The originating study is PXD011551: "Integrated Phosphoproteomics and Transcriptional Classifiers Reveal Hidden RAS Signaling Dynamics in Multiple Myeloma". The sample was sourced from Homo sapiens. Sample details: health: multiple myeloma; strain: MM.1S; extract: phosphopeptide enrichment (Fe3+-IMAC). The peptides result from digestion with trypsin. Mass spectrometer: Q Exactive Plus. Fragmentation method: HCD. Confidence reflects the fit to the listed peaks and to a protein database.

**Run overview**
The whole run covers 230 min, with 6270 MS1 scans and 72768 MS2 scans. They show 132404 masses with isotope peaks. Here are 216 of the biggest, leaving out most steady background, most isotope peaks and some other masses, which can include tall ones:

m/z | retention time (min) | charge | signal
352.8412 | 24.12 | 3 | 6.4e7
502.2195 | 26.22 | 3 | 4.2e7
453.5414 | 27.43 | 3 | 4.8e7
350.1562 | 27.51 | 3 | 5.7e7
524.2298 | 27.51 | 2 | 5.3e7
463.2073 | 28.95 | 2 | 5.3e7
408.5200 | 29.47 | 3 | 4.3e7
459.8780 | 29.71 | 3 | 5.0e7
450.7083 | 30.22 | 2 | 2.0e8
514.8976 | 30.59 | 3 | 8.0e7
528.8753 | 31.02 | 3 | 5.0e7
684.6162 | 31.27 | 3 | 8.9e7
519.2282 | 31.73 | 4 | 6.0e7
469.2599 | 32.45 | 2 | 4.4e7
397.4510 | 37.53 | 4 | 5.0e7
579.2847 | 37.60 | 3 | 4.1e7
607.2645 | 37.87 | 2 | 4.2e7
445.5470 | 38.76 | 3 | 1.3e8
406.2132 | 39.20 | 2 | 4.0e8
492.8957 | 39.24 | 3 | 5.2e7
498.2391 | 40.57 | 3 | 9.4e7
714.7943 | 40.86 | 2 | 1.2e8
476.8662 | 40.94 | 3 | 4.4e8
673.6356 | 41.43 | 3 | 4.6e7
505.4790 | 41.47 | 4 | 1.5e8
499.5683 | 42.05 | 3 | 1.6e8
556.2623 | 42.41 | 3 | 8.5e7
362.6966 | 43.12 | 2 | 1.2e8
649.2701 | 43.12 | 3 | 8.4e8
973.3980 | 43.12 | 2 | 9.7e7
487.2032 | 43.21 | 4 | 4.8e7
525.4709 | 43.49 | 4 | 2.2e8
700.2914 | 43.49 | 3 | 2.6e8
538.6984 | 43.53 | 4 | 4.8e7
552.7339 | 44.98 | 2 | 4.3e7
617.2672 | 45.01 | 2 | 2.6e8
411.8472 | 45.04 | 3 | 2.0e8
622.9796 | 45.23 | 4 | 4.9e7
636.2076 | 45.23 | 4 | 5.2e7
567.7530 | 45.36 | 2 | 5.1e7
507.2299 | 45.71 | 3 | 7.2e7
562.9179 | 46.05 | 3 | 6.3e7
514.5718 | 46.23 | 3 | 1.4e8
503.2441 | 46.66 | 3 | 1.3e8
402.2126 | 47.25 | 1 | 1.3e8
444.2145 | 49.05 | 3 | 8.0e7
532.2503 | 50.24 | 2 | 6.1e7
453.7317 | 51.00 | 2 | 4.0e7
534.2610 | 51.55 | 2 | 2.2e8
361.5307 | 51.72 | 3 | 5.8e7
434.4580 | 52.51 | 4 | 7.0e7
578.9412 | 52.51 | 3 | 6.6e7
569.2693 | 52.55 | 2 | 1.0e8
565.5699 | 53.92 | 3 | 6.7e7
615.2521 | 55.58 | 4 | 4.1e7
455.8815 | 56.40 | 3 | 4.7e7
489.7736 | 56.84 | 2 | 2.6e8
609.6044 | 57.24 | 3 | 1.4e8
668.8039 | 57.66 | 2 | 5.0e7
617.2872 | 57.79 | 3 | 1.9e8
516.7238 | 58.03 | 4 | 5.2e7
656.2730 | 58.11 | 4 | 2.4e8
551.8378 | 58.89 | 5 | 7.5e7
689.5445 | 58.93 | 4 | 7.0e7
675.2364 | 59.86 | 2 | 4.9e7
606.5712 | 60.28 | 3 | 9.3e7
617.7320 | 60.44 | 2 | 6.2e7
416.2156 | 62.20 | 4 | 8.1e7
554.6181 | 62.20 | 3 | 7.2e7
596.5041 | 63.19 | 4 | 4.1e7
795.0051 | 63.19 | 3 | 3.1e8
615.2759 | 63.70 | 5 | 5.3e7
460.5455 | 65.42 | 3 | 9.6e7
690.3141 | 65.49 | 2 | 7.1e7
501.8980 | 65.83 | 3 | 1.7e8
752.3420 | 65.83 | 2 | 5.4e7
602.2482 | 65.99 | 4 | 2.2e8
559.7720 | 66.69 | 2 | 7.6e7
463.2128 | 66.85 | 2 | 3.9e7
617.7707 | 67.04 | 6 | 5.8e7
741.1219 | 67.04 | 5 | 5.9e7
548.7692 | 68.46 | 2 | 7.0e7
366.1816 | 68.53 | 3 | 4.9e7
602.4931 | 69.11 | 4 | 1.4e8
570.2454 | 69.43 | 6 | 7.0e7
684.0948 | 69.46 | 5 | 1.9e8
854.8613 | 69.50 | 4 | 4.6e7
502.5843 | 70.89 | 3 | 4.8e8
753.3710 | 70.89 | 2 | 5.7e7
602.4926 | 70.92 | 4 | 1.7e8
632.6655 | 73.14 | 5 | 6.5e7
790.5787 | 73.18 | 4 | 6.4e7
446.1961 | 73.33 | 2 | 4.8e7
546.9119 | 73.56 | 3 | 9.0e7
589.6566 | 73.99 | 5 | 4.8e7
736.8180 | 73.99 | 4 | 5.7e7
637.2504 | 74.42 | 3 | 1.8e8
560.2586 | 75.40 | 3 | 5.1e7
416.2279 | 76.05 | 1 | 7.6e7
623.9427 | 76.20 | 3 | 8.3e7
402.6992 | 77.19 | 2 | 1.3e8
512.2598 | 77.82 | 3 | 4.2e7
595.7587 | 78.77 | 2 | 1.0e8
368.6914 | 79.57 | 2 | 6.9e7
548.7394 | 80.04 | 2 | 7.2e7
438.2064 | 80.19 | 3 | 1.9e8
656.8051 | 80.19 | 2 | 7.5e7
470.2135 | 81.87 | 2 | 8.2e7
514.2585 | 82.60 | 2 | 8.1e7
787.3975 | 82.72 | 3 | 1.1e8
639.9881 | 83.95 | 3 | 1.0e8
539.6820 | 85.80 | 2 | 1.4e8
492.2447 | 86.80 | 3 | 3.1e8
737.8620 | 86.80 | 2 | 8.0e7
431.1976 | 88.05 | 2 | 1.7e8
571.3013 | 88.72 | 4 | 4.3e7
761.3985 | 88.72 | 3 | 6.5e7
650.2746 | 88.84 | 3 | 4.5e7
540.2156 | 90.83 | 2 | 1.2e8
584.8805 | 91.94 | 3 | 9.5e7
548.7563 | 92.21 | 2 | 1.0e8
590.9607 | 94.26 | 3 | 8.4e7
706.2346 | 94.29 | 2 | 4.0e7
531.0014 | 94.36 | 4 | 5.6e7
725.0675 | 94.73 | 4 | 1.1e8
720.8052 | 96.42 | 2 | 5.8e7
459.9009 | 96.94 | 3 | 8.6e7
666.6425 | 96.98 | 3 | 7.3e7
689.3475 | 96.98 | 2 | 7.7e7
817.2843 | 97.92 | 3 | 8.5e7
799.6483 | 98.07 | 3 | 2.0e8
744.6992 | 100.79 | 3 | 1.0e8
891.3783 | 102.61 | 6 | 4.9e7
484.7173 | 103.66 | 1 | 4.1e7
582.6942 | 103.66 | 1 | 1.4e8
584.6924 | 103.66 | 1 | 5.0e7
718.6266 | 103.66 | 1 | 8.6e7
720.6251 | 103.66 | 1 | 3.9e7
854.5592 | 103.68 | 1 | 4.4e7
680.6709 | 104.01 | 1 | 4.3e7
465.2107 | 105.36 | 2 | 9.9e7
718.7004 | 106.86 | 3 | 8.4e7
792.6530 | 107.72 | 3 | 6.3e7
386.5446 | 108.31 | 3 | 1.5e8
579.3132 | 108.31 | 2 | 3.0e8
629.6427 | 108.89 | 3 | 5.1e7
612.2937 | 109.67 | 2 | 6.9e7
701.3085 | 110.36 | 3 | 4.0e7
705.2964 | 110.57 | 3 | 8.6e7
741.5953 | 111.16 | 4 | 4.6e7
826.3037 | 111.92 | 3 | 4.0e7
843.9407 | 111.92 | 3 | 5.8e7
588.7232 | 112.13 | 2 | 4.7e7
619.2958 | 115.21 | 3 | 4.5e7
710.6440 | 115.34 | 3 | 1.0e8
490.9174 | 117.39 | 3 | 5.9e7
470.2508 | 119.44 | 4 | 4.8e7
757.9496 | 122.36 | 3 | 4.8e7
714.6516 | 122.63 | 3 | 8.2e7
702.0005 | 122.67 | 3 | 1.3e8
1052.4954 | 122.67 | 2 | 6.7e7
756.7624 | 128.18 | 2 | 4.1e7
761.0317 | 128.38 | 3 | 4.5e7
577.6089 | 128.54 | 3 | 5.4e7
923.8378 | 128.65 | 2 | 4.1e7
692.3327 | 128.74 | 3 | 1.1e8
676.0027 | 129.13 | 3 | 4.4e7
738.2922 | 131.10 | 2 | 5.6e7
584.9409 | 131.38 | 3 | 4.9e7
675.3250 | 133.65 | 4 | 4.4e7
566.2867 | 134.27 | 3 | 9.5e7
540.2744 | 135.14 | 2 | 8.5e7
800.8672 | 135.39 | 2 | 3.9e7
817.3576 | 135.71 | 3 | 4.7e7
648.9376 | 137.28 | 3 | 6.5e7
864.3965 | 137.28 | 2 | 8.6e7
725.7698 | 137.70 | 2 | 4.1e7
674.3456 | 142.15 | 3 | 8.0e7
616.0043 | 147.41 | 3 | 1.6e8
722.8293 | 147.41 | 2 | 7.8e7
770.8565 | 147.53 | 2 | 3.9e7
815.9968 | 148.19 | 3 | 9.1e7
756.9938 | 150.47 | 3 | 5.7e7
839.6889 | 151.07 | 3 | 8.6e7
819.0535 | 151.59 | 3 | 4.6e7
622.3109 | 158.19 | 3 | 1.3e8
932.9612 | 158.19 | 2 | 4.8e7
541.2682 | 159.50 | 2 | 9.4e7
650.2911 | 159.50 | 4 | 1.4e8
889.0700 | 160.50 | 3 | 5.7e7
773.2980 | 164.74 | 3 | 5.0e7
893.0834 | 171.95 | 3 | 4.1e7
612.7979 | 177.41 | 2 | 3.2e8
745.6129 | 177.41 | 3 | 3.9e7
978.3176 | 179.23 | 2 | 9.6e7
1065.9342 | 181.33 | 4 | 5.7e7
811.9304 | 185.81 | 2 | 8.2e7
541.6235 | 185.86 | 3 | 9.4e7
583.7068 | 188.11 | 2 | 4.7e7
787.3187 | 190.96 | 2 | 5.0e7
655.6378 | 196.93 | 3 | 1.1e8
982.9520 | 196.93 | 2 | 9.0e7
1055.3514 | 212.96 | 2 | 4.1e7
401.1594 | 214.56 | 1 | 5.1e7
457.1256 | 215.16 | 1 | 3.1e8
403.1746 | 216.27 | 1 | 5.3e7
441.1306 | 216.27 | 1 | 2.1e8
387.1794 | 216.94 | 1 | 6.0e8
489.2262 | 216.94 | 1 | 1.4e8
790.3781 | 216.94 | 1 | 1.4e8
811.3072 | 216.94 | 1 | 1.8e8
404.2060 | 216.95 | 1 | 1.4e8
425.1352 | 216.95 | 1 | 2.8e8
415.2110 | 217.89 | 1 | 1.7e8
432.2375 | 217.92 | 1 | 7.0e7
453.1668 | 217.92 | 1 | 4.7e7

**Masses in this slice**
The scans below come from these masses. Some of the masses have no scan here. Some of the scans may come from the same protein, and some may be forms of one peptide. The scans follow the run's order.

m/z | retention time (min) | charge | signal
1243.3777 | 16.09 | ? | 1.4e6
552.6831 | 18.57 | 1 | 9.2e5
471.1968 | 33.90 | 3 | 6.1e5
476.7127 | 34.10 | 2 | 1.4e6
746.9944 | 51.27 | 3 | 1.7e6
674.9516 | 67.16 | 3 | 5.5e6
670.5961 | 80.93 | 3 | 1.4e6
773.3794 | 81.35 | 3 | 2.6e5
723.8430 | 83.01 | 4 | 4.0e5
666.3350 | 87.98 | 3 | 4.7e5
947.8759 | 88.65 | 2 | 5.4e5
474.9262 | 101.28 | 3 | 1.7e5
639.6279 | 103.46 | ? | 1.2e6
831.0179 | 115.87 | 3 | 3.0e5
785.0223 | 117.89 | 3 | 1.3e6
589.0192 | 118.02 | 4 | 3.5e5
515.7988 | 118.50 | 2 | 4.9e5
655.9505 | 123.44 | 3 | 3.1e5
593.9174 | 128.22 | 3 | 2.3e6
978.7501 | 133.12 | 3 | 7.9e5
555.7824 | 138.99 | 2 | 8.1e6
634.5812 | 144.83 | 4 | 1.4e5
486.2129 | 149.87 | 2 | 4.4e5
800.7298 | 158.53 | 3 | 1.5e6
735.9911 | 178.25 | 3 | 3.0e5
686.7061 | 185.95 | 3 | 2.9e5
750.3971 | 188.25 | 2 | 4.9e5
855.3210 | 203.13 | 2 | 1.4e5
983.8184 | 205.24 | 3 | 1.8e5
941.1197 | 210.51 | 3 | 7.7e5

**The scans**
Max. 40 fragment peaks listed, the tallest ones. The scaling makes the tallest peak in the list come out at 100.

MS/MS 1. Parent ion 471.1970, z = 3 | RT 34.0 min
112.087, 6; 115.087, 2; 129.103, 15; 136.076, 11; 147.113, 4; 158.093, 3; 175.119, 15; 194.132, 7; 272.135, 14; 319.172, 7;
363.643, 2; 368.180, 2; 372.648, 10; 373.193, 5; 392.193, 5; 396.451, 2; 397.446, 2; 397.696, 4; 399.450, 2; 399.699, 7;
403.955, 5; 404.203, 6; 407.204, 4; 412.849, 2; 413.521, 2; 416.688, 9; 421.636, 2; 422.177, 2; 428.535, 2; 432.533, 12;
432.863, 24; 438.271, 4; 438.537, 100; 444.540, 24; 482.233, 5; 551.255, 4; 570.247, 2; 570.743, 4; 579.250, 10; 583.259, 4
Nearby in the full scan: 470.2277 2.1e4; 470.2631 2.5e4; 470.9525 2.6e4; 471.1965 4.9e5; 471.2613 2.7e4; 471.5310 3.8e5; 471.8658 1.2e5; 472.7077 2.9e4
Peptide call: RDRDGYS[Phospho]YGSR
Assignment confidence: secure
Source protein: Serine/arginine-rich splicing factor 6 (SRSF6, Q13247)
Annotation:
  112.087 imm(R-NH3)
  136.076 imm(Y)
  158.093 y1-NH3
  175.119 y1
  272.135 b2
  319.172 y3
  416.688 b7-H3PO4++
  438.537 precursor-H3PO4+++
  482.233 y4
  551.255 y5-H3PO4
  570.247 b10-H3PO4++
  579.250 y10-H3PO4++
  583.259 b5-NH3

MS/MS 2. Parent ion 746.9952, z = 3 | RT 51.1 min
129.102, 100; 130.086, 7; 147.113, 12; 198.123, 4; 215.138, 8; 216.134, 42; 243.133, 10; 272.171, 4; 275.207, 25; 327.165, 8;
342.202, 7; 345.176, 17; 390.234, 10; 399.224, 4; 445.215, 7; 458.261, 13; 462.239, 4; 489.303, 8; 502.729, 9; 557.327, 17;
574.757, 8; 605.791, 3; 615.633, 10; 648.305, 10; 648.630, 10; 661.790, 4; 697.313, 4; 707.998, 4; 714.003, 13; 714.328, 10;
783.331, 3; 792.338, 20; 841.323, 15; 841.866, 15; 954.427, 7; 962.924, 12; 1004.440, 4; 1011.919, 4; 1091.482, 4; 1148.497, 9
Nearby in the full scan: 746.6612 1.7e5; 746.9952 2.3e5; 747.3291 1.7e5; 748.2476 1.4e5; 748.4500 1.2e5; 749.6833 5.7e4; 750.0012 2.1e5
Peptide call: SKELVSSSSSGSDS[Phospho]DSEVDKK as its M+1 isotope
Assignment confidence: favoured
Alternative assignments: SKELVSSSSSGSDSDS[Phospho]EVDKK as its M+1 isotope, outside chance
Source protein: Activated RNA polymerase II transcriptional coactivator p15 (SUB1, P53999)
Annotation under the best match:
  129.102 y1-H2O
  130.086 y1-NH3
  147.113 y1
  198.123 b2-H2O
  215.138 int. EL-CO
  216.134 b2
  243.133 int. EL
  275.207 y2
  327.165 b3-H2O
  342.202 int. ELV
  345.176 b3
  390.234 y3
  445.215 y8-H3PO4++
  458.261 b4
  489.303 y4
  502.729 y9-H3PO4++
  557.327 b5
  574.757 y11-H3PO4++
  661.790 y13-H3PO4++
  714.003 precursor-H3PO4+++
  792.338 y16-H3PO4++
  841.323 y16++
  841.866 y17-H3PO4++
  1011.919 y19++
  1091.482 y10-H3PO4
  1148.497 y11-H3PO4

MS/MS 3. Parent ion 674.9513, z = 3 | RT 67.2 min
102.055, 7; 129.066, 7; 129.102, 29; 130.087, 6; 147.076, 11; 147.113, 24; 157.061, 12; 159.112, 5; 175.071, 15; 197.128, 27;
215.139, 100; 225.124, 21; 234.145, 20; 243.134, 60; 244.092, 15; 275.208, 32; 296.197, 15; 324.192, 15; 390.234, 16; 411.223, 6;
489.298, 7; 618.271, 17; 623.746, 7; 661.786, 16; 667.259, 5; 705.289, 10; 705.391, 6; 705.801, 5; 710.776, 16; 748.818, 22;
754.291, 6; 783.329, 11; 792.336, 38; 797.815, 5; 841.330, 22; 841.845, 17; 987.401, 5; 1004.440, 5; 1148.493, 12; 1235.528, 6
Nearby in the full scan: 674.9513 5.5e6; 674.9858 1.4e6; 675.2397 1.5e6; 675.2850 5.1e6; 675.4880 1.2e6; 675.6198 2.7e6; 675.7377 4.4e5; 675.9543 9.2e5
Peptide call: ELVSSSSSGSDS[Phospho]DSEVDKK
Assignment confidence: uncertain
Alternative assignments: ELVSSSSSGSDSDS[Phospho]EVDKK, uncertain
Source protein: Activated RNA polymerase II transcriptional coactivator p15 (SUB1, P53999)
Annotation under the best match:
  102.055 a1
  129.102 y1-H2O
  130.087 y1-NH3
  147.076 int. SS-CO
  147.113 y1
  157.061 int. SS-H2O
  175.071 int. SS
  215.139 a2
  225.124 b2-H2O
  243.134 b2
  275.208 y2
  324.192 b3-H2O
  390.234 y3
  411.223 b4-H2O
  489.298 y4
  618.271 y12-H3PO4++
  623.746 y11++
  661.786 y13-H3PO4++
  667.259 y12++
  710.776 y13++
  748.818 y15-H3PO4++
  754.291 y14++
  792.336 y16-H3PO4++
  797.815 y15++
  841.330 y16++
  987.401 y8
  1235.528 y12-H3PO4

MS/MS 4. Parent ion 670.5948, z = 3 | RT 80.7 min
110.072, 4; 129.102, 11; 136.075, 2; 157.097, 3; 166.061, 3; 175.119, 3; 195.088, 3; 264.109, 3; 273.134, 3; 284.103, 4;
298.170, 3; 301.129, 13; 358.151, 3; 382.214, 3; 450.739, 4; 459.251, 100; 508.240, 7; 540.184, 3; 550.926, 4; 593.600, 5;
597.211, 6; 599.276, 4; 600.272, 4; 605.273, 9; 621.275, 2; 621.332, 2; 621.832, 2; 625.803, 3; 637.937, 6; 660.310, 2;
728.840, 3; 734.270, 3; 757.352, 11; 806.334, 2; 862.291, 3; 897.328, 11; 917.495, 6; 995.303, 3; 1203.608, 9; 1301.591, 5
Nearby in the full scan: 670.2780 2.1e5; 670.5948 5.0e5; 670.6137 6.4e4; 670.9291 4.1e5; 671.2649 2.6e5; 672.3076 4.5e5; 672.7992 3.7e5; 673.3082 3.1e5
Peptide call: YHGHS[Phospho]MSDPGVS[Phospho]YRTR
Assignment confidence: favoured
Alternative assignments: YHGHSMS[Phospho]DPGVS[Phospho]YRTR, outside chance; YHGHS[Phospho]MSDPGVSYRT[Phospho]R, outside chance
Source protein: Pyruvate dehydrogenase E1 component subunit alpha, somatic form, mitochondrial (PDHA1, P08559) (or a close relative)
Annotation under the best match:
  110.072 imm(H)
  129.102 int. GV-CO
  136.075 imm(Y)
  157.097 int. GV
  175.119 y1
  195.088 int. HG
  273.134 a2
  298.170 y4++
  301.129 b2
  358.151 b3
  382.214 y6-H3PO4++
  459.251 y8-H3PO4++
  508.240 y8++
  625.803 y11-H3PO4++
  637.937 precursor-H3PO4+++
  806.334 y14-H3PO4++
  897.328 b8-H3PO4
  917.495 y8-H3PO4
  995.303 b8

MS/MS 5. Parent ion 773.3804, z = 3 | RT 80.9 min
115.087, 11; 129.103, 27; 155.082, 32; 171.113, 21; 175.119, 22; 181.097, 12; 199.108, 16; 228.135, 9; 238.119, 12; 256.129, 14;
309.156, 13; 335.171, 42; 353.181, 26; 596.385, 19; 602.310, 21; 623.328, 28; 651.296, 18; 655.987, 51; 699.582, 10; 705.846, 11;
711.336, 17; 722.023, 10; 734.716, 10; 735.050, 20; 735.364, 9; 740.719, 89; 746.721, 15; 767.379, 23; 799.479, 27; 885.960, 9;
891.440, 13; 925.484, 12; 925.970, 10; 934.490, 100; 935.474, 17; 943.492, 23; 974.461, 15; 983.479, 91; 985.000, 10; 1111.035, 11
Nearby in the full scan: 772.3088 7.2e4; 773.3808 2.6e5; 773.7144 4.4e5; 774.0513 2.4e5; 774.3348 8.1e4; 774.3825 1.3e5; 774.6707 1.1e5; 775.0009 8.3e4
Peptide call: PGPTPSGTNVGSSGRS[Phospho]PSKAVAAR
Assignment confidence: favoured
Alternative assignments: PGPTPSGTNVGSS[Phospho]GRSPSKAVAAR, outside chance; PGPTPSGTNVGS[Phospho]SGRSPSKAVAAR, outside chance
Source protein: Protein transport protein Sec61 subunit beta (SEC61B, P60468)
Annotation under the best match:
  155.082 b2
  171.113 int. AV
  175.119 y1
  181.097 int. PT-H2O
  199.108 int. PT
  238.119 int. GPT-H2O
  256.129 int. GPT
  335.171 b4-H2O
  353.181 b4
  705.846 y14++
  711.336 b16-H3PO4++
  722.023 y22+++
  740.719 precursor-H3PO4+++
  767.379 precursor-H2O+++
  799.479 y8
  885.960 y19-H3PO4++
  891.440 y18++
  934.490 y20-H3PO4++
  983.479 y20++
  1111.035 y23++

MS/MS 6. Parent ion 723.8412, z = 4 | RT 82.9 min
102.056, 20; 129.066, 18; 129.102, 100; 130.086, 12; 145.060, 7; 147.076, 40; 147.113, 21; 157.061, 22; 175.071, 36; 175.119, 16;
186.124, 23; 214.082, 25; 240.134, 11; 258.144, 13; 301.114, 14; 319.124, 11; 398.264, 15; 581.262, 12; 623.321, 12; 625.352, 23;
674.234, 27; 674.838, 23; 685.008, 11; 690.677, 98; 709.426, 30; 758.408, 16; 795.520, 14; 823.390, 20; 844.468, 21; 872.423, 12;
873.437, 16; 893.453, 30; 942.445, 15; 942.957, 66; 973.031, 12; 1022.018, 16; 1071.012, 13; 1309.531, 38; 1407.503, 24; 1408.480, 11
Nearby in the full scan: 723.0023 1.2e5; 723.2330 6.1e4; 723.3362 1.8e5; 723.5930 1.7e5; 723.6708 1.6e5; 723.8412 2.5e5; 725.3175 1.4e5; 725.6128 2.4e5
Peptide call: SSGSSSSGLGTVSNS[Phospho]PASQRT[Phospho]PGKRPIK as its M+2 isotope
Assignment confidence: uncertain
Alternative assignments: SSGSSSSGLGTVSNS[Phospho]PAS[Phospho]QRTPGKRPIK as its M+2 isotope, outside chance; SSGSSSSGLGTVS[Phospho]NSPASQRT[Phospho]PGKRPIK as its M+2 isotope, outside chance
Source protein: Histone lysine demethylase PHF8 (PHF8, Q9UPP1)
Annotation under the best match:
  129.102 y1-H2O
  130.086 y1-NH3
  147.076 a2
  147.113 y1
  157.061 b2-H2O
  175.071 b2
  214.082 b3-H2O
  240.134 int. SGL-H2O
  258.144 int. SGL
  301.114 b4-H2O
  319.124 b4
  398.264 y7++
  709.426 y13-H3PO4++
  758.408 y13++
  795.520 y7
  893.453 y16-H3PO4++
  942.445 y16++
  1022.018 y19-H3PO4++
  1071.012 y19++

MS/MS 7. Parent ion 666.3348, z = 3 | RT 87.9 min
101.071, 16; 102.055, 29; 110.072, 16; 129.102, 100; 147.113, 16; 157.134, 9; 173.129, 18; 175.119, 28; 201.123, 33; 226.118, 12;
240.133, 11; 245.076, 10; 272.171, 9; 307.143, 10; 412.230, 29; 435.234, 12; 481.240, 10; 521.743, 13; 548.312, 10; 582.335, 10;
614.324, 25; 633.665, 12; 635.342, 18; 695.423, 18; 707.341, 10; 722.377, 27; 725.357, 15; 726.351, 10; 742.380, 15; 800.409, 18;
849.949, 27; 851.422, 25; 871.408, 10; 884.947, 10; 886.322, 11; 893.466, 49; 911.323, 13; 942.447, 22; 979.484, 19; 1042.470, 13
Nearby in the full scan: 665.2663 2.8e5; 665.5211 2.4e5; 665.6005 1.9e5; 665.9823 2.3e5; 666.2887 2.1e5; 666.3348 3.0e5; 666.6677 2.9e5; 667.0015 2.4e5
Peptide call: ISVGRLS[Phospho]PQQESSASSKR
Assignment confidence: secure
Source protein: Zinc finger protein 40 (HIVEP1, P15822)
Annotation:
  101.071 imm(Q)
  102.055 imm(E)
  173.129 a2
  175.119 y1
  201.123 b2
  226.118 int. PQ
  481.240 y9-H2O++
  548.312 y5
  633.665 precursor-H3PO4+++
  635.342 y6
  695.423 b7-H3PO4
  722.377 y7
  800.409 y15-H3PO4++
  849.949 y16-H3PO4++
  851.422 y8
  893.466 y17-H3PO4++
  942.447 y17++
  979.484 y9

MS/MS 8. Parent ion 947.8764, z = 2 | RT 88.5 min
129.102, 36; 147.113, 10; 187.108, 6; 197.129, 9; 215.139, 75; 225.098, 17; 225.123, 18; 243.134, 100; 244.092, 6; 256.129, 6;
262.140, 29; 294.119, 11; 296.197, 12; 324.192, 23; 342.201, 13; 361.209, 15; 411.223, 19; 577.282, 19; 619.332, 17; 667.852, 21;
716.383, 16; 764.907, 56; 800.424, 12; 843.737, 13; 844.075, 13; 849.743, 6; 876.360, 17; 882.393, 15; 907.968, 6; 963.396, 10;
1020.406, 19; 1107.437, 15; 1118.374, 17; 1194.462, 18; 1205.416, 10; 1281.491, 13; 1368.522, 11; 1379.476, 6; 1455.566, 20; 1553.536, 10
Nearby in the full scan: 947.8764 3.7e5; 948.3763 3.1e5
Peptide call: ELVSSSSSGSDS[Phospho]DSEVDK
Assignment confidence: favoured
Alternative assignments: ELVSSSSSGS[Phospho]DSDSEVDK, outside chance
Source protein: Activated RNA polymerase II transcriptional coactivator p15 (SUB1, P53999)
Annotation under the best match:
  129.102 y1-H2O
  147.113 y1
  187.108 int. VS
  215.139 a2
  225.123 b2-H2O
  243.134 b2
  262.140 y2
  324.192 b3-H2O
  342.201 b3
  361.209 y3
  411.223 b4-H2O
  577.282 y5
  876.360 y8-H3PO4
  963.396 y9-H3PO4
  1020.406 y10-H3PO4
  1107.437 y11-H3PO4
  1118.374 y10
  1194.462 y12-H3PO4
  1205.416 y11
  1281.491 y13-H3PO4
  1368.522 y14-H3PO4
  1379.476 y13
  1455.566 y15-H3PO4
  1553.536 y15

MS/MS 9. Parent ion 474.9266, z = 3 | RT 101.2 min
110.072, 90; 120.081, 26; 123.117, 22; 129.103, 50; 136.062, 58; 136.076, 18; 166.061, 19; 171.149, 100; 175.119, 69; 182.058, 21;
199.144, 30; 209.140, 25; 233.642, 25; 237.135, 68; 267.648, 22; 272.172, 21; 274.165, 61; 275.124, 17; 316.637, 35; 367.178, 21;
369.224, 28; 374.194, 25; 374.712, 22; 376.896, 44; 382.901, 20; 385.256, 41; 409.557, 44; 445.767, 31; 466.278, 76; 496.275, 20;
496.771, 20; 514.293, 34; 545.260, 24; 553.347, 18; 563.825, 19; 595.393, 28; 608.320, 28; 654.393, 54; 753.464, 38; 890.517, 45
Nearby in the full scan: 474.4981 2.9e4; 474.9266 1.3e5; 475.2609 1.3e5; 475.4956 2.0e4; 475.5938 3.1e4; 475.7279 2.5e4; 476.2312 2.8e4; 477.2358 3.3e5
Peptide call: VVVHHVTVS[Phospho]PLR
Assignment confidence: probable
Source protein: Zinc finger protein 40 (HIVEP1, P15822)
Annotation:
  110.072 imm(H)
  171.149 a2
  175.119 y1
  199.144 b2
  374.194 int. VHH
  385.256 y3
  445.767 y8-H3PO4++
  514.293 y9-H3PO4++
  553.347 y5-H3PO4
  563.825 y10-H3PO4++
  654.393 y6-H3PO4
  753.464 y7-H3PO4
  890.517 y8-H3PO4

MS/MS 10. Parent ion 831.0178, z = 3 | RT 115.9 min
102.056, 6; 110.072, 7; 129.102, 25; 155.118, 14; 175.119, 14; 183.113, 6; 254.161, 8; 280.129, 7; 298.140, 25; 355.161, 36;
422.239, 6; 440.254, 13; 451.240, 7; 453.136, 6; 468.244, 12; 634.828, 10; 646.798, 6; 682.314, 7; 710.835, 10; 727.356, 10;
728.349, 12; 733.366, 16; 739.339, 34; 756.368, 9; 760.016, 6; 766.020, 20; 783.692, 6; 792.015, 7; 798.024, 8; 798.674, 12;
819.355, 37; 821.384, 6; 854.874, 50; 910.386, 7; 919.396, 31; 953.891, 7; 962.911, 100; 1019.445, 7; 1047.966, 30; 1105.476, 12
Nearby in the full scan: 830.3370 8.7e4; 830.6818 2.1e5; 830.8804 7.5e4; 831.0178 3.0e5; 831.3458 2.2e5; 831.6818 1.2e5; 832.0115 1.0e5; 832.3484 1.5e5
Peptide call: S[Phospho]LDGLSEAC[Carbamidomethyl]GGAGSSGSAESGAGGGRR as its M+1 isotope
Assignment confidence: probable
Source protein: BLOC-1-related complex subunit 6 (BORCS6, Q96GS4)
Annotation:
  102.056 imm(E)
  175.119 y1
  183.113 b2-H3PO4
  298.140 b3-H3PO4
  355.161 b4-H3PO4
  453.136 b4
  468.244 b5-H3PO4
  646.798 y15++
  682.314 y16++
  710.835 y17++
  739.339 y18++
  798.024 precursor-H3PO4+++
  819.355 y19++
  854.874 y20++
  910.386 y21-H2O++
  919.396 y21++
  962.911 y22++
  1019.445 y23++
  1047.966 y24++
  1105.476 y25++

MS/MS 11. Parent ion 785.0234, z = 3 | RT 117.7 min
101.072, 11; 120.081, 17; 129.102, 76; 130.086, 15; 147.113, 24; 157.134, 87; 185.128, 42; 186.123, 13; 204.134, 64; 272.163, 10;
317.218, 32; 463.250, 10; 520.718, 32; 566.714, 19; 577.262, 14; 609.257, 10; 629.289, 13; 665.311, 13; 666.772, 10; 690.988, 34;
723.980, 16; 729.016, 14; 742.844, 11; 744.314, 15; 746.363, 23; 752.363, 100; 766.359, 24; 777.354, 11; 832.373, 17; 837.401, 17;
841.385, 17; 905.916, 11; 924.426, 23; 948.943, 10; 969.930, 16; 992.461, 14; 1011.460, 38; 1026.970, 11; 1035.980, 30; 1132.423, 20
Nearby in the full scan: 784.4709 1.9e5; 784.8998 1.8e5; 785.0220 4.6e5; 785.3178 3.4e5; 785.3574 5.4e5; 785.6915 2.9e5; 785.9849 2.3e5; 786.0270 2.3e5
Peptide call: ALSSSKQS[Phospho]SSSRDDNMFQIGK
Assignment confidence: probable
Alternative assignments: ALSSSKQSS[Phospho]SSRDDNMFQIGK, outside chance
Source protein: Activated RNA polymerase II transcriptional coactivator p15 (SUB1, P53999)
Annotation under the best match:
  101.072 imm(Q)
  120.081 imm(F)
  129.102 y1-H2O
  130.086 y1-NH3
  147.113 y1
  157.134 a2
  185.128 b2
  186.123 y2-H2O
  204.134 y2
  272.163 b3
  317.218 y3
  742.844 y13++
  752.363 precursor-H3PO4+++
  777.354 y14-H3PO4++
  832.373 b16-H3PO4++
  841.385 y15-H3PO4++
  948.943 y17-H3PO4++
  969.930 b18-H3PO4++
  992.461 y18-H3PO4++
  1035.980 y19-H3PO4++

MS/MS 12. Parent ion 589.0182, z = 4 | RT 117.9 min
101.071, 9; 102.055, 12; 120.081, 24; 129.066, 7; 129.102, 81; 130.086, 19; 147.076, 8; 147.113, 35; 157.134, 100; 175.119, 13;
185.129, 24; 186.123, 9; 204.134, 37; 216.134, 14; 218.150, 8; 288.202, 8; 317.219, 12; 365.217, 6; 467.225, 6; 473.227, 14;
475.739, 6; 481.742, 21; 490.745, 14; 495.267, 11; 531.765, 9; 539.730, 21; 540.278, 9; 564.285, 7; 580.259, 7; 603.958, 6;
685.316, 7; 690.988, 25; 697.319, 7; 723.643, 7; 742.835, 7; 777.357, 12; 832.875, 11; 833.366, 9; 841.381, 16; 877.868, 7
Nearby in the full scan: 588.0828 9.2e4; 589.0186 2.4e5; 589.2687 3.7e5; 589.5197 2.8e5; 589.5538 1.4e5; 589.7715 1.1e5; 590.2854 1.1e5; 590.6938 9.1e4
Peptide call: ALSSSKQS[Phospho]SSSRDDNMFQIGK
Assignment confidence: uncertain
Alternative assignments: ALSSSKQSS[Phospho]SSRDDNMFQIGK, outside chance; ALSSSKQSSS[Phospho]SRDDNMFQIGK, outside chance; ALSSSKQSSSS[Phospho]RDDNMFQIGK, outside chance
Source protein: Activated RNA polymerase II transcriptional coactivator p15 (SUB1, P53999)
Annotation under the best match:
  101.071 imm(Q)
  120.081 imm(F)
  129.102 y1-H2O
  130.086 y1-NH3
  147.113 y1
  157.134 a2
  185.129 b2
  186.123 y2-H2O
  204.134 y2
  216.134 int. SK
  317.219 y3
  723.643 y19+++
  777.357 y14-H3PO4++
  841.381 y15-H3PO4++

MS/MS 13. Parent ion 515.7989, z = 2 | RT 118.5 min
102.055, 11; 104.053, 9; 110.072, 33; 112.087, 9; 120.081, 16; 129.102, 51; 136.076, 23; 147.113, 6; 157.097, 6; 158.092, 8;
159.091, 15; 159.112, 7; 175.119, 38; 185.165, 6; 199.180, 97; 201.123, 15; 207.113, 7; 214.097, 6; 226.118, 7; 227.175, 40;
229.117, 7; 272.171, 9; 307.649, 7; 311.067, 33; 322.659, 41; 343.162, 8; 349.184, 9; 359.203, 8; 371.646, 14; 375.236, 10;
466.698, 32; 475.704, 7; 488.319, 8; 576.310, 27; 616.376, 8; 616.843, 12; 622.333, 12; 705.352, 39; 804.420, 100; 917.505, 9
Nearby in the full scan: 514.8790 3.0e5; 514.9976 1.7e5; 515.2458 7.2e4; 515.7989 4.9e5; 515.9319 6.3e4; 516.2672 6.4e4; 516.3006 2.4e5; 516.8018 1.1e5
Peptide call: LIVENLSSR
Assignment confidence: secure
Source protein: Serine/arginine-rich splicing factor 6 (SRSF6, Q13247) (or a close relative)
Annotation:
  102.055 imm(E)
  112.087 imm(R-NH3)
  158.092 y1-NH3
  175.119 y1
  199.180 a2
  201.123 int. LS
  227.175 b2
  229.117 int. VE
  343.162 int. VEN
  349.184 y3
  576.310 y5
  705.352 y6
  804.420 y7
  917.505 y8

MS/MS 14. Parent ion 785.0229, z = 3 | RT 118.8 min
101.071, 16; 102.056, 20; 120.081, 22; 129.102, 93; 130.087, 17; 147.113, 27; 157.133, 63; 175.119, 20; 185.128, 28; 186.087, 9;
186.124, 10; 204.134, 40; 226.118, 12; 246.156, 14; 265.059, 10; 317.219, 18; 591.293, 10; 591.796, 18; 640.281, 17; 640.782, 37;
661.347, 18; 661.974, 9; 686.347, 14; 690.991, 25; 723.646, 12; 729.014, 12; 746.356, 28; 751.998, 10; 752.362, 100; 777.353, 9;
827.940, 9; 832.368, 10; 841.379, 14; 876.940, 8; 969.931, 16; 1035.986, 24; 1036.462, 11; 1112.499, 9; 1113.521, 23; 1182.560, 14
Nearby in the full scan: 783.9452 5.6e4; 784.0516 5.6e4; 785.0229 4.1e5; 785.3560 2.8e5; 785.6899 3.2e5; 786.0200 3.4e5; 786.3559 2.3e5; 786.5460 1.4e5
Peptide call: ALSSSKQS[Phospho]SSSRDDNMFQIGK
Assignment confidence: outside chance
Alternative assignments: ALSSSKQSS[Phospho]SSRDDNMFQIGK, outside chance; ALSSSKQSSSS[Phospho]RDDNMFQIGK, outside chance; ALSSSKQSSS[Phospho]SRDDNMFQIGK, outside chance
Source protein: Activated RNA polymerase II transcriptional coactivator p15 (SUB1, P53999)
Annotation under the best match:
  101.071 imm(Q)
  120.081 imm(F)
  129.102 y1-H2O
  130.087 y1-NH3
  147.113 y1
  157.133 a2
  185.128 b2
  186.124 y2-H2O
  204.134 y2
  317.219 y3
  723.646 y19+++
  752.362 precursor-H3PO4+++
  777.353 y14-H3PO4++
  832.368 b16-H3PO4++
  841.379 y15-H3PO4++
  969.931 b18-H3PO4++
  1035.986 y19-H3PO4++

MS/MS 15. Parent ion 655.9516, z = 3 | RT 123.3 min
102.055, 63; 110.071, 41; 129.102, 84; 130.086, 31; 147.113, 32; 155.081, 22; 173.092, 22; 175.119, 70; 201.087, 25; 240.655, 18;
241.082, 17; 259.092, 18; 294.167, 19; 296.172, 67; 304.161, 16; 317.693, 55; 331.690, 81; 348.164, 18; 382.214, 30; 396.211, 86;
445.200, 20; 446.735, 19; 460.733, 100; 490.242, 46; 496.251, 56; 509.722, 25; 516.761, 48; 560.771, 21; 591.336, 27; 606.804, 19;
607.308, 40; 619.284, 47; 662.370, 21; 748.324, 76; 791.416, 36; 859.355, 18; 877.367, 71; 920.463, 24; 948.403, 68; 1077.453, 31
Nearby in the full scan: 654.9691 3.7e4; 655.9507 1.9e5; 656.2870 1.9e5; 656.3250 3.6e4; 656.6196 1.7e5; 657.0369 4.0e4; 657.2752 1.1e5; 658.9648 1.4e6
Peptide call: HRTLT[Phospho]AEEAEEEWER
Assignment confidence: uncertain
Alternative assignments: HRT[Phospho]LTAEEAEEEWER, outside chance
Source protein: General transcription factor IIF subunit 1 (GTF2F1, P35269)
Annotation under the best match:
  102.055 imm(E)
  110.071 imm(H)
  173.092 int. AE-CO
  175.119 y1
  201.087 int. AE
  241.082 int. EE-H2O
  259.092 int. EE
  294.167 b2
  296.172 b5-H3PO4++
  304.161 y2
  331.690 b6-H3PO4++
  396.211 b7-H3PO4++
  445.200 b7++
  460.733 b8-H3PO4++
  490.242 y3
  496.251 b9-H3PO4++
  509.722 b8++
  560.771 b10-H3PO4++
  591.336 b5-H3PO4
  619.284 y4
  662.370 b6-H3PO4
  748.324 y5
  791.416 b7-H3PO4
  859.355 y6-H2O
  877.367 y6
  920.463 b8-H3PO4
  948.403 y7
  1077.453 y8

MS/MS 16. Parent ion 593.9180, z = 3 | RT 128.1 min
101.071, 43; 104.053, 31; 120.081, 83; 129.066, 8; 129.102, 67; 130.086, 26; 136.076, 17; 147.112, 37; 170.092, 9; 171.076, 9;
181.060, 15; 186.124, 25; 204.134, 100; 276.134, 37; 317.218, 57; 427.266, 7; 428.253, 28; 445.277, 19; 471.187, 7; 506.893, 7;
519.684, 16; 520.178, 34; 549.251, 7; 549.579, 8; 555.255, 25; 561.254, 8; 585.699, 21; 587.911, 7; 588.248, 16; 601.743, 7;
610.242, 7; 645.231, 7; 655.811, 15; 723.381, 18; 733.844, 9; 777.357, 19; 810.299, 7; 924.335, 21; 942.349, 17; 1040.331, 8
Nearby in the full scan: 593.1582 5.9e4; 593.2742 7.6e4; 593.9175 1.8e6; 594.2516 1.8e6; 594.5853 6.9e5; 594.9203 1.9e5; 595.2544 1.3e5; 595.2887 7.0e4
Peptide call: QSSS[Phospho]SRDDNMFQIGK
Assignment confidence: uncertain
Alternative assignments: QSS[Phospho]SSRDDNMFQIGK, uncertain; QS[Phospho]SSSRDDNMFQIGK, outside chance
Source protein: Activated RNA polymerase II transcriptional coactivator p15 (SUB1, P53999)
Annotation under the best match:
  101.071 a1
  104.053 imm(M)
  120.081 imm(F)
  129.102 y1-H2O
  130.086 y1-NH3
  147.112 y1
  186.124 y2-H2O
  204.134 y2
  276.134 int. FQ
  317.218 y3
  427.266 y4-H2O
  428.253 y4-NH3
  445.277 y4
  520.178 b9-H2O++
  561.254 precursor-H3PO4+++
  585.699 b10-H2O++
  587.911 precursor-H2O+++
  588.248 precursor-NH3+++
  655.811 y11++
  723.381 y6
  733.844 y13-H3PO4++
  777.357 y14-H3PO4++
  1040.331 b9-NH3

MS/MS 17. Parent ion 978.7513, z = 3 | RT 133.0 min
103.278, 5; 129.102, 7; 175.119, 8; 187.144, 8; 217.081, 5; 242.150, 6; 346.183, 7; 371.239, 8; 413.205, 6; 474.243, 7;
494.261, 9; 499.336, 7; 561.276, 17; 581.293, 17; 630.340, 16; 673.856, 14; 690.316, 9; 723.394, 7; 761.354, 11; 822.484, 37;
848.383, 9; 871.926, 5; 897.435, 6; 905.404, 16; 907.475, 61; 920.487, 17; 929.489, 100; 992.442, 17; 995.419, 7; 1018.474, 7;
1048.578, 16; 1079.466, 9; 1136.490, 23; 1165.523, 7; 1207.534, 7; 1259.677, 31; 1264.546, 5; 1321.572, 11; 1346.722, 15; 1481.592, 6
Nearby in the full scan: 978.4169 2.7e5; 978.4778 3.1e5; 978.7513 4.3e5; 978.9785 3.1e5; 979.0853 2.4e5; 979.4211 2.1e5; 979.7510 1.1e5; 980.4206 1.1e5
Peptide call: LQDS[Phospho]RSLDGLSEAC[Carbamidomethyl]GGAGSSGSAESGAGGGR as its M+1 isotope
Assignment confidence: uncertain
Alternative assignments: LQDSRS[Phospho]LDGLSEAC[Carbamidomethyl]GGAGSSGSAESGAGGGR as its M+1 isotope, uncertain
Source protein: BLOC-1-related complex subunit 6 (BORCS6, Q96GS4)
Annotation under the best match:
  175.119 y1
  242.150 b2
  346.183 y4
  474.243 y6
  561.276 y7
  690.316 y8
  761.354 y9
  848.383 y10
  897.435 b8-H3PO4
  905.404 y11
  992.442 y12
  995.419 b8
  1079.466 y13
  1136.490 y14
  1165.523 b10
  1207.534 y15
  1264.546 y16
  1321.572 y17
  1481.592 y18

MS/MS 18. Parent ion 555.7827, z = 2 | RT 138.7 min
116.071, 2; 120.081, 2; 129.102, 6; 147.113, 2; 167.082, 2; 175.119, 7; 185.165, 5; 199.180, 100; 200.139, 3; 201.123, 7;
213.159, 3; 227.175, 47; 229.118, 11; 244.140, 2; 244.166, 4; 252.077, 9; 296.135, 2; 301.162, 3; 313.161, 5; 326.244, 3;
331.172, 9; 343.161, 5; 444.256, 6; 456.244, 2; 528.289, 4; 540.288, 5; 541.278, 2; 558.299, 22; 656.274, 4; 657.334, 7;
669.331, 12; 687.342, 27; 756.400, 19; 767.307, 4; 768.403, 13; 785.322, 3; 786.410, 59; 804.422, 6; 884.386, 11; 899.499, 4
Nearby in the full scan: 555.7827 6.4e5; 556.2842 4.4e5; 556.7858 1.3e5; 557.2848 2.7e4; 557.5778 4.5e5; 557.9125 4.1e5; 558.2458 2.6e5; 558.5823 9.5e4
Compared with scan 13, the neutral mass is about 79.97 Da heavier. Recurring here: scan 13's b2 and y1. Moved by the same mass: scan 13's y5 to 656.274, y6 to 785.322, y7 to 884.386.
Peptide call: LIVENLSS[Phospho]R
Assignment confidence: favoured
Alternative assignments: LIVENLS[Phospho]SR, outside chance
Source protein: Serine/arginine-rich splicing factor 6 (SRSF6, Q13247) (or a close relative)
Annotation under the best match:
  175.119 y1
  185.165 int. IV-CO
  199.180 a2
  201.123 int. LS
  213.159 int. IV
  227.175 b2
  229.118 int. VE
  244.140 y2-H3PO4
  326.244 b3
  331.172 y3-H3PO4
  343.161 int. VEN
  444.256 y4-H3PO4
  456.244 int. IVEN
  558.299 y5-H3PO4
  656.274 y5
  687.342 y6-H3PO4
  767.307 y6-H2O
  785.322 y6
  786.410 y7-H3PO4
  884.386 y7
  899.499 y8-H3PO4

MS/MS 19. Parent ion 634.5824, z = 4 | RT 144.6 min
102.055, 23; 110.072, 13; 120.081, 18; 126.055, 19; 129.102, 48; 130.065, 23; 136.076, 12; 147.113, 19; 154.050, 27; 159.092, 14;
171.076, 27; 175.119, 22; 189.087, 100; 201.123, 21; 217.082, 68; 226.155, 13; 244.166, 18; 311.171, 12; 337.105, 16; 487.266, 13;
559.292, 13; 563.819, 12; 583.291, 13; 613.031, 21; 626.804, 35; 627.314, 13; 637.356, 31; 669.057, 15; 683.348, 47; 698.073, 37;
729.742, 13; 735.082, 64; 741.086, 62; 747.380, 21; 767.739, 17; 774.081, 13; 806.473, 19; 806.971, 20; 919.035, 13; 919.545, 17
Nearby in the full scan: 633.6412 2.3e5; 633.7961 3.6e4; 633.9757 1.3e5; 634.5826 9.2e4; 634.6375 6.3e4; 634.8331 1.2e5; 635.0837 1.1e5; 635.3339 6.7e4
Peptide call: SEESVS[Phospho]PKKPLFLQQPSELRR
Assignment confidence: favoured
Alternative assignments: SEES[Phospho]VSPKKPLFLQQPSELRR, outside chance
Source protein: Zinc finger protein 40 (HIVEP1, P15822)
Annotation under the best match:
  102.055 imm(E)
  120.081 imm(F)
  175.119 y1
  189.087 a2
  217.082 b2
  563.819 y9++
  613.031 y15+++
  637.356 y10++
  806.473 y13++
  806.971 y13++ isotope
  919.035 y15++
  919.545 y15++ isotope

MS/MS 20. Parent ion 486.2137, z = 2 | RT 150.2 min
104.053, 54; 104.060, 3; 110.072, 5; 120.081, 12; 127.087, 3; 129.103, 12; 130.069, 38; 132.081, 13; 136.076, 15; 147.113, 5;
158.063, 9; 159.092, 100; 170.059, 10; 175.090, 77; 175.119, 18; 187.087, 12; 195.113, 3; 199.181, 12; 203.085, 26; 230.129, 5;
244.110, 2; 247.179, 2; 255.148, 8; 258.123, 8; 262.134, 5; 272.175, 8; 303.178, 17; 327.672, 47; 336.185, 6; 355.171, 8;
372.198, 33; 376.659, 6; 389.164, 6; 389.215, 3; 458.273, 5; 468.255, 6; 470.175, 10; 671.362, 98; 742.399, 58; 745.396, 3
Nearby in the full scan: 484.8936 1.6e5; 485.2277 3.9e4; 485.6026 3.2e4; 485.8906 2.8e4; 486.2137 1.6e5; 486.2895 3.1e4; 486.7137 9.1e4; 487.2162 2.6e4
Peptide call: MAWLS[Phospho]QR
Assignment confidence: secure
Source protein: Metastasis-associated in colon cancer protein 1 (MACC1, Q6ZN28)
Annotation:
  104.053 imm(M)
  159.092 imm(W)
  175.090 a2
  175.119 y1
  203.085 b2
  230.129 int. AW-CO
  258.123 int. AW
  303.178 y2
  336.185 y5-H3PO4++
  372.198 y3-H3PO4
  376.659 y5-NH3++
  389.164 b3
  470.175 y3
  671.362 y5-H3PO4
  742.399 y6-H3PO4

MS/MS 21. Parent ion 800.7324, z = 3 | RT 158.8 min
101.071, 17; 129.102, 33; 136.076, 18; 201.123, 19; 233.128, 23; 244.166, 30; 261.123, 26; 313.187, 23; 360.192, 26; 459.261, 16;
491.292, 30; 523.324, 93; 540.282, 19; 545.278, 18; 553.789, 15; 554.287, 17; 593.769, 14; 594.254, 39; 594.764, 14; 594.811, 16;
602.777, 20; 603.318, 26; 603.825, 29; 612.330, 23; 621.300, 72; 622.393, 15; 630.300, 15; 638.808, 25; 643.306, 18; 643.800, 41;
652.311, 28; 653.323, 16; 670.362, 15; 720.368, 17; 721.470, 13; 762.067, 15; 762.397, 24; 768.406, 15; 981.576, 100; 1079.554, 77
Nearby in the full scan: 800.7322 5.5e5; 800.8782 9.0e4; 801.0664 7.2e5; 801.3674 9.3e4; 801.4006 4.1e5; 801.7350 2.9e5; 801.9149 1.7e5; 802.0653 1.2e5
Peptide call: QSTKRS[Phospho]PQQTVPYVVPLS[Phospho]PK
Assignment confidence: uncertain
Alternative assignments: QS[Phospho]TKRSPQQTVPYVVPLS[Phospho]PK, outside chance; QST[Phospho]KRSPQQTVPYVVPLS[Phospho]PK, outside chance
Source protein: Sex comb on midleg-like protein 2 (SCML2, Q9UQR0)
Annotation under the best match:
  101.071 a1
  129.102 y1-H2O
  136.076 imm(Y)
  201.123 int. TV
  233.128 int. PY-CO
  244.166 y2
  261.123 int. PY
  313.187 y3-H3PO4
  360.192 int. VPY
  459.261 int. VPYV
  491.292 y9-H3PO4++
  523.324 y5-H3PO4
  540.282 y9++
  602.777 b10-H2O++
  612.330 b11-H3PO4++
  621.300 y5
  622.393 y6-H3PO4
  652.311 b11-H2O++
  670.362 b6-H3PO4
  720.368 y6
  721.470 y7-H3PO4
  768.406 y13++
  981.576 y9-H3PO4
  1079.554 y9

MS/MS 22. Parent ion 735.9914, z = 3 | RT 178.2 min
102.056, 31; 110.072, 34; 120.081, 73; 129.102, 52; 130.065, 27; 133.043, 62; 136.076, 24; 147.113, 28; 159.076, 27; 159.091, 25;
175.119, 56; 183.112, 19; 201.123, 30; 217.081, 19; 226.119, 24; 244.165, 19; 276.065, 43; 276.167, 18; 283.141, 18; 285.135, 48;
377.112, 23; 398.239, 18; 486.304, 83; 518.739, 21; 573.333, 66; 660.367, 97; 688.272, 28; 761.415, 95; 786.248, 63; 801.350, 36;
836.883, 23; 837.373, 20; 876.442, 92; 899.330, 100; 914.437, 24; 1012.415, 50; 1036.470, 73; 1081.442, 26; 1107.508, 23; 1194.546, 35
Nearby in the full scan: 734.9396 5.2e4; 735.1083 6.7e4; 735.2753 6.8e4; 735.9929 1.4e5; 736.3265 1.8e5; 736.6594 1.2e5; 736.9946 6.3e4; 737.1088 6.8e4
Peptide call: TRS[Phospho]MDDLLSAC[Carbamidomethyl]DTSSPLTR
Assignment confidence: probable
Alternative assignments: T[Phospho]RSMDDLLSAC[Carbamidomethyl]DTSSPLTR, outside chance
Source protein: Phosphatidylinositol-3,5-bisphosphate 3-phosphatase MTMR4 (MTMR4, Q9NYA4)
Annotation under the best match:
  133.043 imm(C(cam))
  159.076 int. SA
  175.119 y1
  183.112 int. LS-H2O
  201.123 int. LS
  217.081 int. DT
  276.065 int. C[Carbamidomethyl]D
  276.167 y2
  377.112 int. C[Carbamidomethyl]DT
  486.304 y4
  518.739 y9++
  573.333 y5
  660.367 y6
  688.272 b6-H3PO4
  761.415 y7
  786.248 b6
  801.350 b7-H3PO4
  876.442 y8
  899.330 b7
  914.437 b8-H3PO4
  1012.415 b8
  1036.470 y9
  1081.442 b9-H2O
  1107.508 y10
  1194.546 y11

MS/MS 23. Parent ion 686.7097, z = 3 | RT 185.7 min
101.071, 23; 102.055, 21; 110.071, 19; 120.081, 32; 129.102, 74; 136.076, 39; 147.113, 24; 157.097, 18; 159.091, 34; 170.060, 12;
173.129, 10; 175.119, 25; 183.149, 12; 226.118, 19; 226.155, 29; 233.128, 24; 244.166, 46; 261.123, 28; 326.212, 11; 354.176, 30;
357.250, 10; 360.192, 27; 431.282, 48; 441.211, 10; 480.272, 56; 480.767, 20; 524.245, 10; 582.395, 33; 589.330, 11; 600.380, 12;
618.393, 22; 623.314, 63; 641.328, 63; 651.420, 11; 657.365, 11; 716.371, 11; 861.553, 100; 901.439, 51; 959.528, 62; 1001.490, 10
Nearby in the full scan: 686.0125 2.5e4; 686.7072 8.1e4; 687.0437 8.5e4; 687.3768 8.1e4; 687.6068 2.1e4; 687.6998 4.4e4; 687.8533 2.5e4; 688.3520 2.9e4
Peptide call: SPQQTVPYVVPLS[Phospho]PKLPK
Assignment confidence: secure
Source protein: Sex comb on midleg-like protein 2 (SCML2, Q9UQR0)
Annotation:
  101.071 imm(Q)
  129.102 y1-H2O
  136.076 imm(Y)
  147.113 y1
  157.097 a2
  226.118 int. PQ
  226.155 y2-H2O
  233.128 int. PY-CO
  244.166 y2
  261.123 int. PY
  326.212 y6-H3PO4++
  354.176 int. PQQ
  357.250 y3
  360.192 int. VPY
  431.282 y8-H3PO4++
  441.211 b4
  480.272 y8++
  524.245 b5-H2O
  582.395 y5
  623.314 b6-H2O
  641.328 b6
  651.420 y6-H3PO4
  716.371 int. PLS[Phospho]PKL
  861.553 y8-H3PO4
  901.439 b8
  959.528 y8

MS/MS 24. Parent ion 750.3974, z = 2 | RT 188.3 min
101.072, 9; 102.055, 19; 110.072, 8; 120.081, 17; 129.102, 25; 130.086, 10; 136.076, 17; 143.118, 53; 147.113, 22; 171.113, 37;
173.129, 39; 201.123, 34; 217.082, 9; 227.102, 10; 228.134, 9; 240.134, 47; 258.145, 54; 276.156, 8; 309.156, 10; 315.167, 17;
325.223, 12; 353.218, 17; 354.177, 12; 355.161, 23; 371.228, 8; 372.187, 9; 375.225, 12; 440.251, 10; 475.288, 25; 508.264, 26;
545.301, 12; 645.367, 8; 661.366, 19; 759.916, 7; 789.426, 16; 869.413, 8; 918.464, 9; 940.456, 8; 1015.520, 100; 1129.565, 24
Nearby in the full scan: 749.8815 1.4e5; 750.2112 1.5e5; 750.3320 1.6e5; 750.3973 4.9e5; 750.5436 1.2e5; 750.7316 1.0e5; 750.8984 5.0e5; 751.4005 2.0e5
Peptide call: GISLNPEQWSQLK
Assignment confidence: secure
Source protein: Activated RNA polymerase II transcriptional coactivator p15 (SUB1, P53999)
Annotation:
  101.072 imm(Q)
  102.055 imm(E)
  129.102 y1-H2O
  130.086 y1-NH3
  143.118 a2
  147.113 y1
  171.113 b2
  173.129 int. IS-CO
  201.123 int. IS
  227.102 int. PE
  228.134 int. LN
  240.134 b3-H2O
  258.145 b3
  315.167 int. SLN
  353.218 b4-H2O
  355.161 int. PEQ
  371.228 b4
  475.288 y4
  508.264 y8++
  661.366 y5
  789.426 y6
  918.464 y7
  1015.520 y8
  1129.565 y9

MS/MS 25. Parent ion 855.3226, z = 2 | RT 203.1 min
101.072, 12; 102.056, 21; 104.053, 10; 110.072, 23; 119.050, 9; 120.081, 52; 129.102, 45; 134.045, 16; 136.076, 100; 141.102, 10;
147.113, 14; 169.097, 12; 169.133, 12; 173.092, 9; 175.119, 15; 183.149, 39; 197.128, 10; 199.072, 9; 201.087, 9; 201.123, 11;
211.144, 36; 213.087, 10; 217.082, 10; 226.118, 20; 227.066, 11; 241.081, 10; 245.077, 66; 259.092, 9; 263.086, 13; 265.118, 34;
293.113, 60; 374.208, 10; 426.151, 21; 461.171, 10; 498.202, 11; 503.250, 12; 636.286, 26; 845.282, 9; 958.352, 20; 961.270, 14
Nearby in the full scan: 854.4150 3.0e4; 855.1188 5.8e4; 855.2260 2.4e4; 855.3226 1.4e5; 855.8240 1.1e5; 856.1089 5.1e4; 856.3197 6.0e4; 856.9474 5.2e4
Peptide call: MAEESS[Phospho]MDLPIYED
Assignment confidence: uncertain
Alternative assignments: MAEES[Phospho]SMDLPIYED, uncertain
Source protein: Isoform 3 of Intron Large complex component GCFC2 (GCFC2, P16383-3)
Annotation under the best match:
  102.056 imm(E)
  104.053 imm(M)
  134.045 y1
  136.076 imm(Y)
  245.077 y2-H2O
  263.086 y2
  374.208 int. PIY
  426.151 y3
  461.171 b4
  503.250 int. PIYE
  636.286 y5
  961.270 b8

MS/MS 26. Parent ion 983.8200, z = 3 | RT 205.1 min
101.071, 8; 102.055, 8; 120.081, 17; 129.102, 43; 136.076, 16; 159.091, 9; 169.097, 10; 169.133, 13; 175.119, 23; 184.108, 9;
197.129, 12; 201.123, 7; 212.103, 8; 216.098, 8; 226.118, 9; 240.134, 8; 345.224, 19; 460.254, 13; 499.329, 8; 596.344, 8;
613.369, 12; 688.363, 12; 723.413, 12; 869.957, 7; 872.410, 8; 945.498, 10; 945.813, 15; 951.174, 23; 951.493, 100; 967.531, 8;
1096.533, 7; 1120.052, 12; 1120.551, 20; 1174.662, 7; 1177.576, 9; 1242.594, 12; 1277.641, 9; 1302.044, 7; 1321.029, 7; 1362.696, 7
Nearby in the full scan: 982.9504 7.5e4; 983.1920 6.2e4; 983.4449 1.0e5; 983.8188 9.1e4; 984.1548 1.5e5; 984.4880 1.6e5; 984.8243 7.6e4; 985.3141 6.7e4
Peptide call: KGISLNPEQWSQLKEQIS[Phospho]DIDDAVR
Assignment confidence: probable
Source protein: Activated RNA polymerase II transcriptional coactivator p15 (SUB1, P53999)
Annotation:
  101.071 imm(Q)
  102.055 imm(E)
  159.091 imm(W)
  169.097 b2-NH3
  175.119 y1
  345.224 y3
  460.254 y4
  499.329 b5
  596.344 b6-NH3
  613.369 b6
  688.363 y6
  869.957 b15++
  872.410 y8-H3PO4
  951.174 precursor-H3PO4+++
  967.531 b9
  1120.052 y19-H3PO4++
  1120.551 y19-H3PO4++ isotope
  1242.594 y11-H3PO4

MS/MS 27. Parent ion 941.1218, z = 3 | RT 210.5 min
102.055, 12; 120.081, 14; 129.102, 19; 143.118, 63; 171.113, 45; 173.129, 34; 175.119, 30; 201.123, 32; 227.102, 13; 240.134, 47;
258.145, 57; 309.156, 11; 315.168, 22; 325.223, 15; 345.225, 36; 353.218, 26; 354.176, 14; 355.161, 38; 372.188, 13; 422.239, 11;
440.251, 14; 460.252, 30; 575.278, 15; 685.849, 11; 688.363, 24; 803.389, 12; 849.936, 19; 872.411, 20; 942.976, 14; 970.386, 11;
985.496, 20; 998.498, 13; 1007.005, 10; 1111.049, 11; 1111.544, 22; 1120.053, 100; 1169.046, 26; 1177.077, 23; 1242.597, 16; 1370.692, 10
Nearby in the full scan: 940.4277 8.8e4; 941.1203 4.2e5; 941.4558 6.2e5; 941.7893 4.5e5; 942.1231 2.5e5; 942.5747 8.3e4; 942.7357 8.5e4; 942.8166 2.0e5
Compared with scan 26, this peptide measures about 128.09 Da lighter. Shared peaks include that scan's y1, y3, y4 and y6.
Peptide call: GISLNPEQWSQLKEQIS[Phospho]DIDDAVR
Assignment confidence: secure
Source protein: Activated RNA polymerase II transcriptional coactivator p15 (SUB1, P53999)
Annotation:
  102.055 imm(E)
  143.118 a2
  171.113 b2
  173.129 int. IS-CO
  175.119 y1
  201.123 int. IS
  227.102 int. PE
  240.134 b3-H2O
  258.145 b3
  315.168 int. SLN
  345.225 y3
  353.218 b4-H2O
  355.161 int. PEQ
  460.252 y4
  575.278 y5
  685.849 y12-H3PO4++
  688.363 y6
  803.389 y7
  849.936 y15-H3PO4++
  872.411 y8-H3PO4
  942.976 y16-H3PO4++
  970.386 y8
  985.496 y9-H3PO4
  1007.005 y17-H3PO4++
  1120.053 y19-H3PO4++
  1169.046 y19++
  1177.077 y20-H3PO4++
  1242.597 y11-H3PO4
  1370.692 y12-H3PO4

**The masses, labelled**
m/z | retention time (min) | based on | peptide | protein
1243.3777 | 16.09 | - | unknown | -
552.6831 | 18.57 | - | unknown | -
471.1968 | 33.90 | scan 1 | RDRDGYS[Phospho]YGSR | SRSF6
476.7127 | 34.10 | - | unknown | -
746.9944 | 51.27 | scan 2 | SKELVSSSSSGSDS[Phospho]DSEVDKK as its M+1 isotope (site uncertain) | SUB1
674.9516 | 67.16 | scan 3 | ELVSSSSSGSDS[Phospho]DSEVDKK (site uncertain) | SUB1
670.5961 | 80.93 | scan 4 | YHGHS[Phospho]MSDPGVS[Phospho]YRTR (site uncertain) | PDHA1 (or a close relative)
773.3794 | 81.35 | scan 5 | PGPTPSGTNVGSSGRS[Phospho]PSKAVAAR (site uncertain) | SEC61B
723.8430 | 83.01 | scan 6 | SSGSSSSGLGTVSNS[Phospho]PASQRT[Phospho]PGKRPIK as its M+2 isotope (site uncertain) | PHF8
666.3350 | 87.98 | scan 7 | ISVGRLS[Phospho]PQQESSASSKR | HIVEP1
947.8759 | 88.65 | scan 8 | ELVSSSSSGSDS[Phospho]DSEVDK (site uncertain) | SUB1
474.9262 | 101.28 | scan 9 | VVVHHVTVS[Phospho]PLR | HIVEP1
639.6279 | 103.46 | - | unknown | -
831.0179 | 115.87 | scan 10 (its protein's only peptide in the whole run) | S[Phospho]LDGLSEAC[Carbamidomethyl]GGAGSSGSAESGAGGGRR as its M+1 isotope | BORCS6 (rests on one peptide)
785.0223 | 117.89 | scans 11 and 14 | ALSSSKQS[Phospho]SSSRDDNMFQIGK (site uncertain) | SUB1
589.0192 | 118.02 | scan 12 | ALSSSKQS[Phospho]SSSRDDNMFQIGK (site uncertain) | SUB1
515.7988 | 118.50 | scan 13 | LIVENLSSR | SRSF6 (or a close relative)
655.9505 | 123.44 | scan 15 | HRTLT[Phospho]AEEAEEEWER (site uncertain) | GTF2F1
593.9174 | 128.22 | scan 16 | QSSS[Phospho]SRDDNMFQIGK (site uncertain) | SUB1
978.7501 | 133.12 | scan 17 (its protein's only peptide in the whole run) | LQDS[Phospho]RSLDGLSEAC[Carbamidomethyl]GGAGSSGSAESGAGGGR as its M+1 isotope (site uncertain) | BORCS6 (rests on one peptide)
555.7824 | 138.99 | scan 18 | LIVENLSS[Phospho]R (site uncertain) | SRSF6 (or a close relative)
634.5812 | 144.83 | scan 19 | SEESVS[Phospho]PKKPLFLQQPSELRR (site uncertain) | HIVEP1
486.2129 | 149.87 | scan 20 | MAWLS[Phospho]QR | MACC1
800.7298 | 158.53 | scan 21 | QSTKRS[Phospho]PQQTVPYVVPLS[Phospho]PK (site uncertain) | SCML2
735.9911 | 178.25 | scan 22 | TRS[Phospho]MDDLLSAC[Carbamidomethyl]DTSSPLTR (site uncertain) | MTMR4
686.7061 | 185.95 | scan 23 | SPQQTVPYVVPLS[Phospho]PKLPK | SCML2
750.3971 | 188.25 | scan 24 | GISLNPEQWSQLK | SUB1
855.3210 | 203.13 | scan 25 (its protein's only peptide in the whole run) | MAEESS[Phospho]MDLPIYED (site uncertain) | GCFC2 (rests on one peptide)
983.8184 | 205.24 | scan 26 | KGISLNPEQWSQLKEQIS[Phospho]DIDDAVR | SUB1
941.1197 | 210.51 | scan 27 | GISLNPEQWSQLKEQIS[Phospho]DIDDAVR | SUB1

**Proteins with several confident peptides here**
- Scans 1, 13 and 18: 2 peptides of Serine/arginine-rich splicing factor 6 (SRSF6, Q13247). These scans cover residues 75-85 and 112-120 of its 344 residues. 1 of the peptides could also come from a close relative.
- Scans 2, 3, 8, 11, 12, 14, 16, 24, 26 and 27: 8 peptides of Activated RNA polymerase II transcriptional coactivator p15 (SUB1, P53999). These scans cover residues 4-24, 48-68 and 101-125 of its 127 residues.
- Scans 7, 9 and 19: 3 peptides of Zinc finger protein 40 (HIVEP1, P15822). These scans cover residues 125-145, 563-574 and 1729-1746 of its 2718 residues.
- Scans 10 and 17: 2 peptides of BLOC-1-related complex subunit 6 (BORCS6, Q96GS4). These scans cover residues 163-194 of its 357 residues.
- Scans 21 and 23: 2 peptides of Sex comb on midleg-like protein 2 (SCML2, Q9UQR0). These scans cover residues 494-516 of its 700 residues.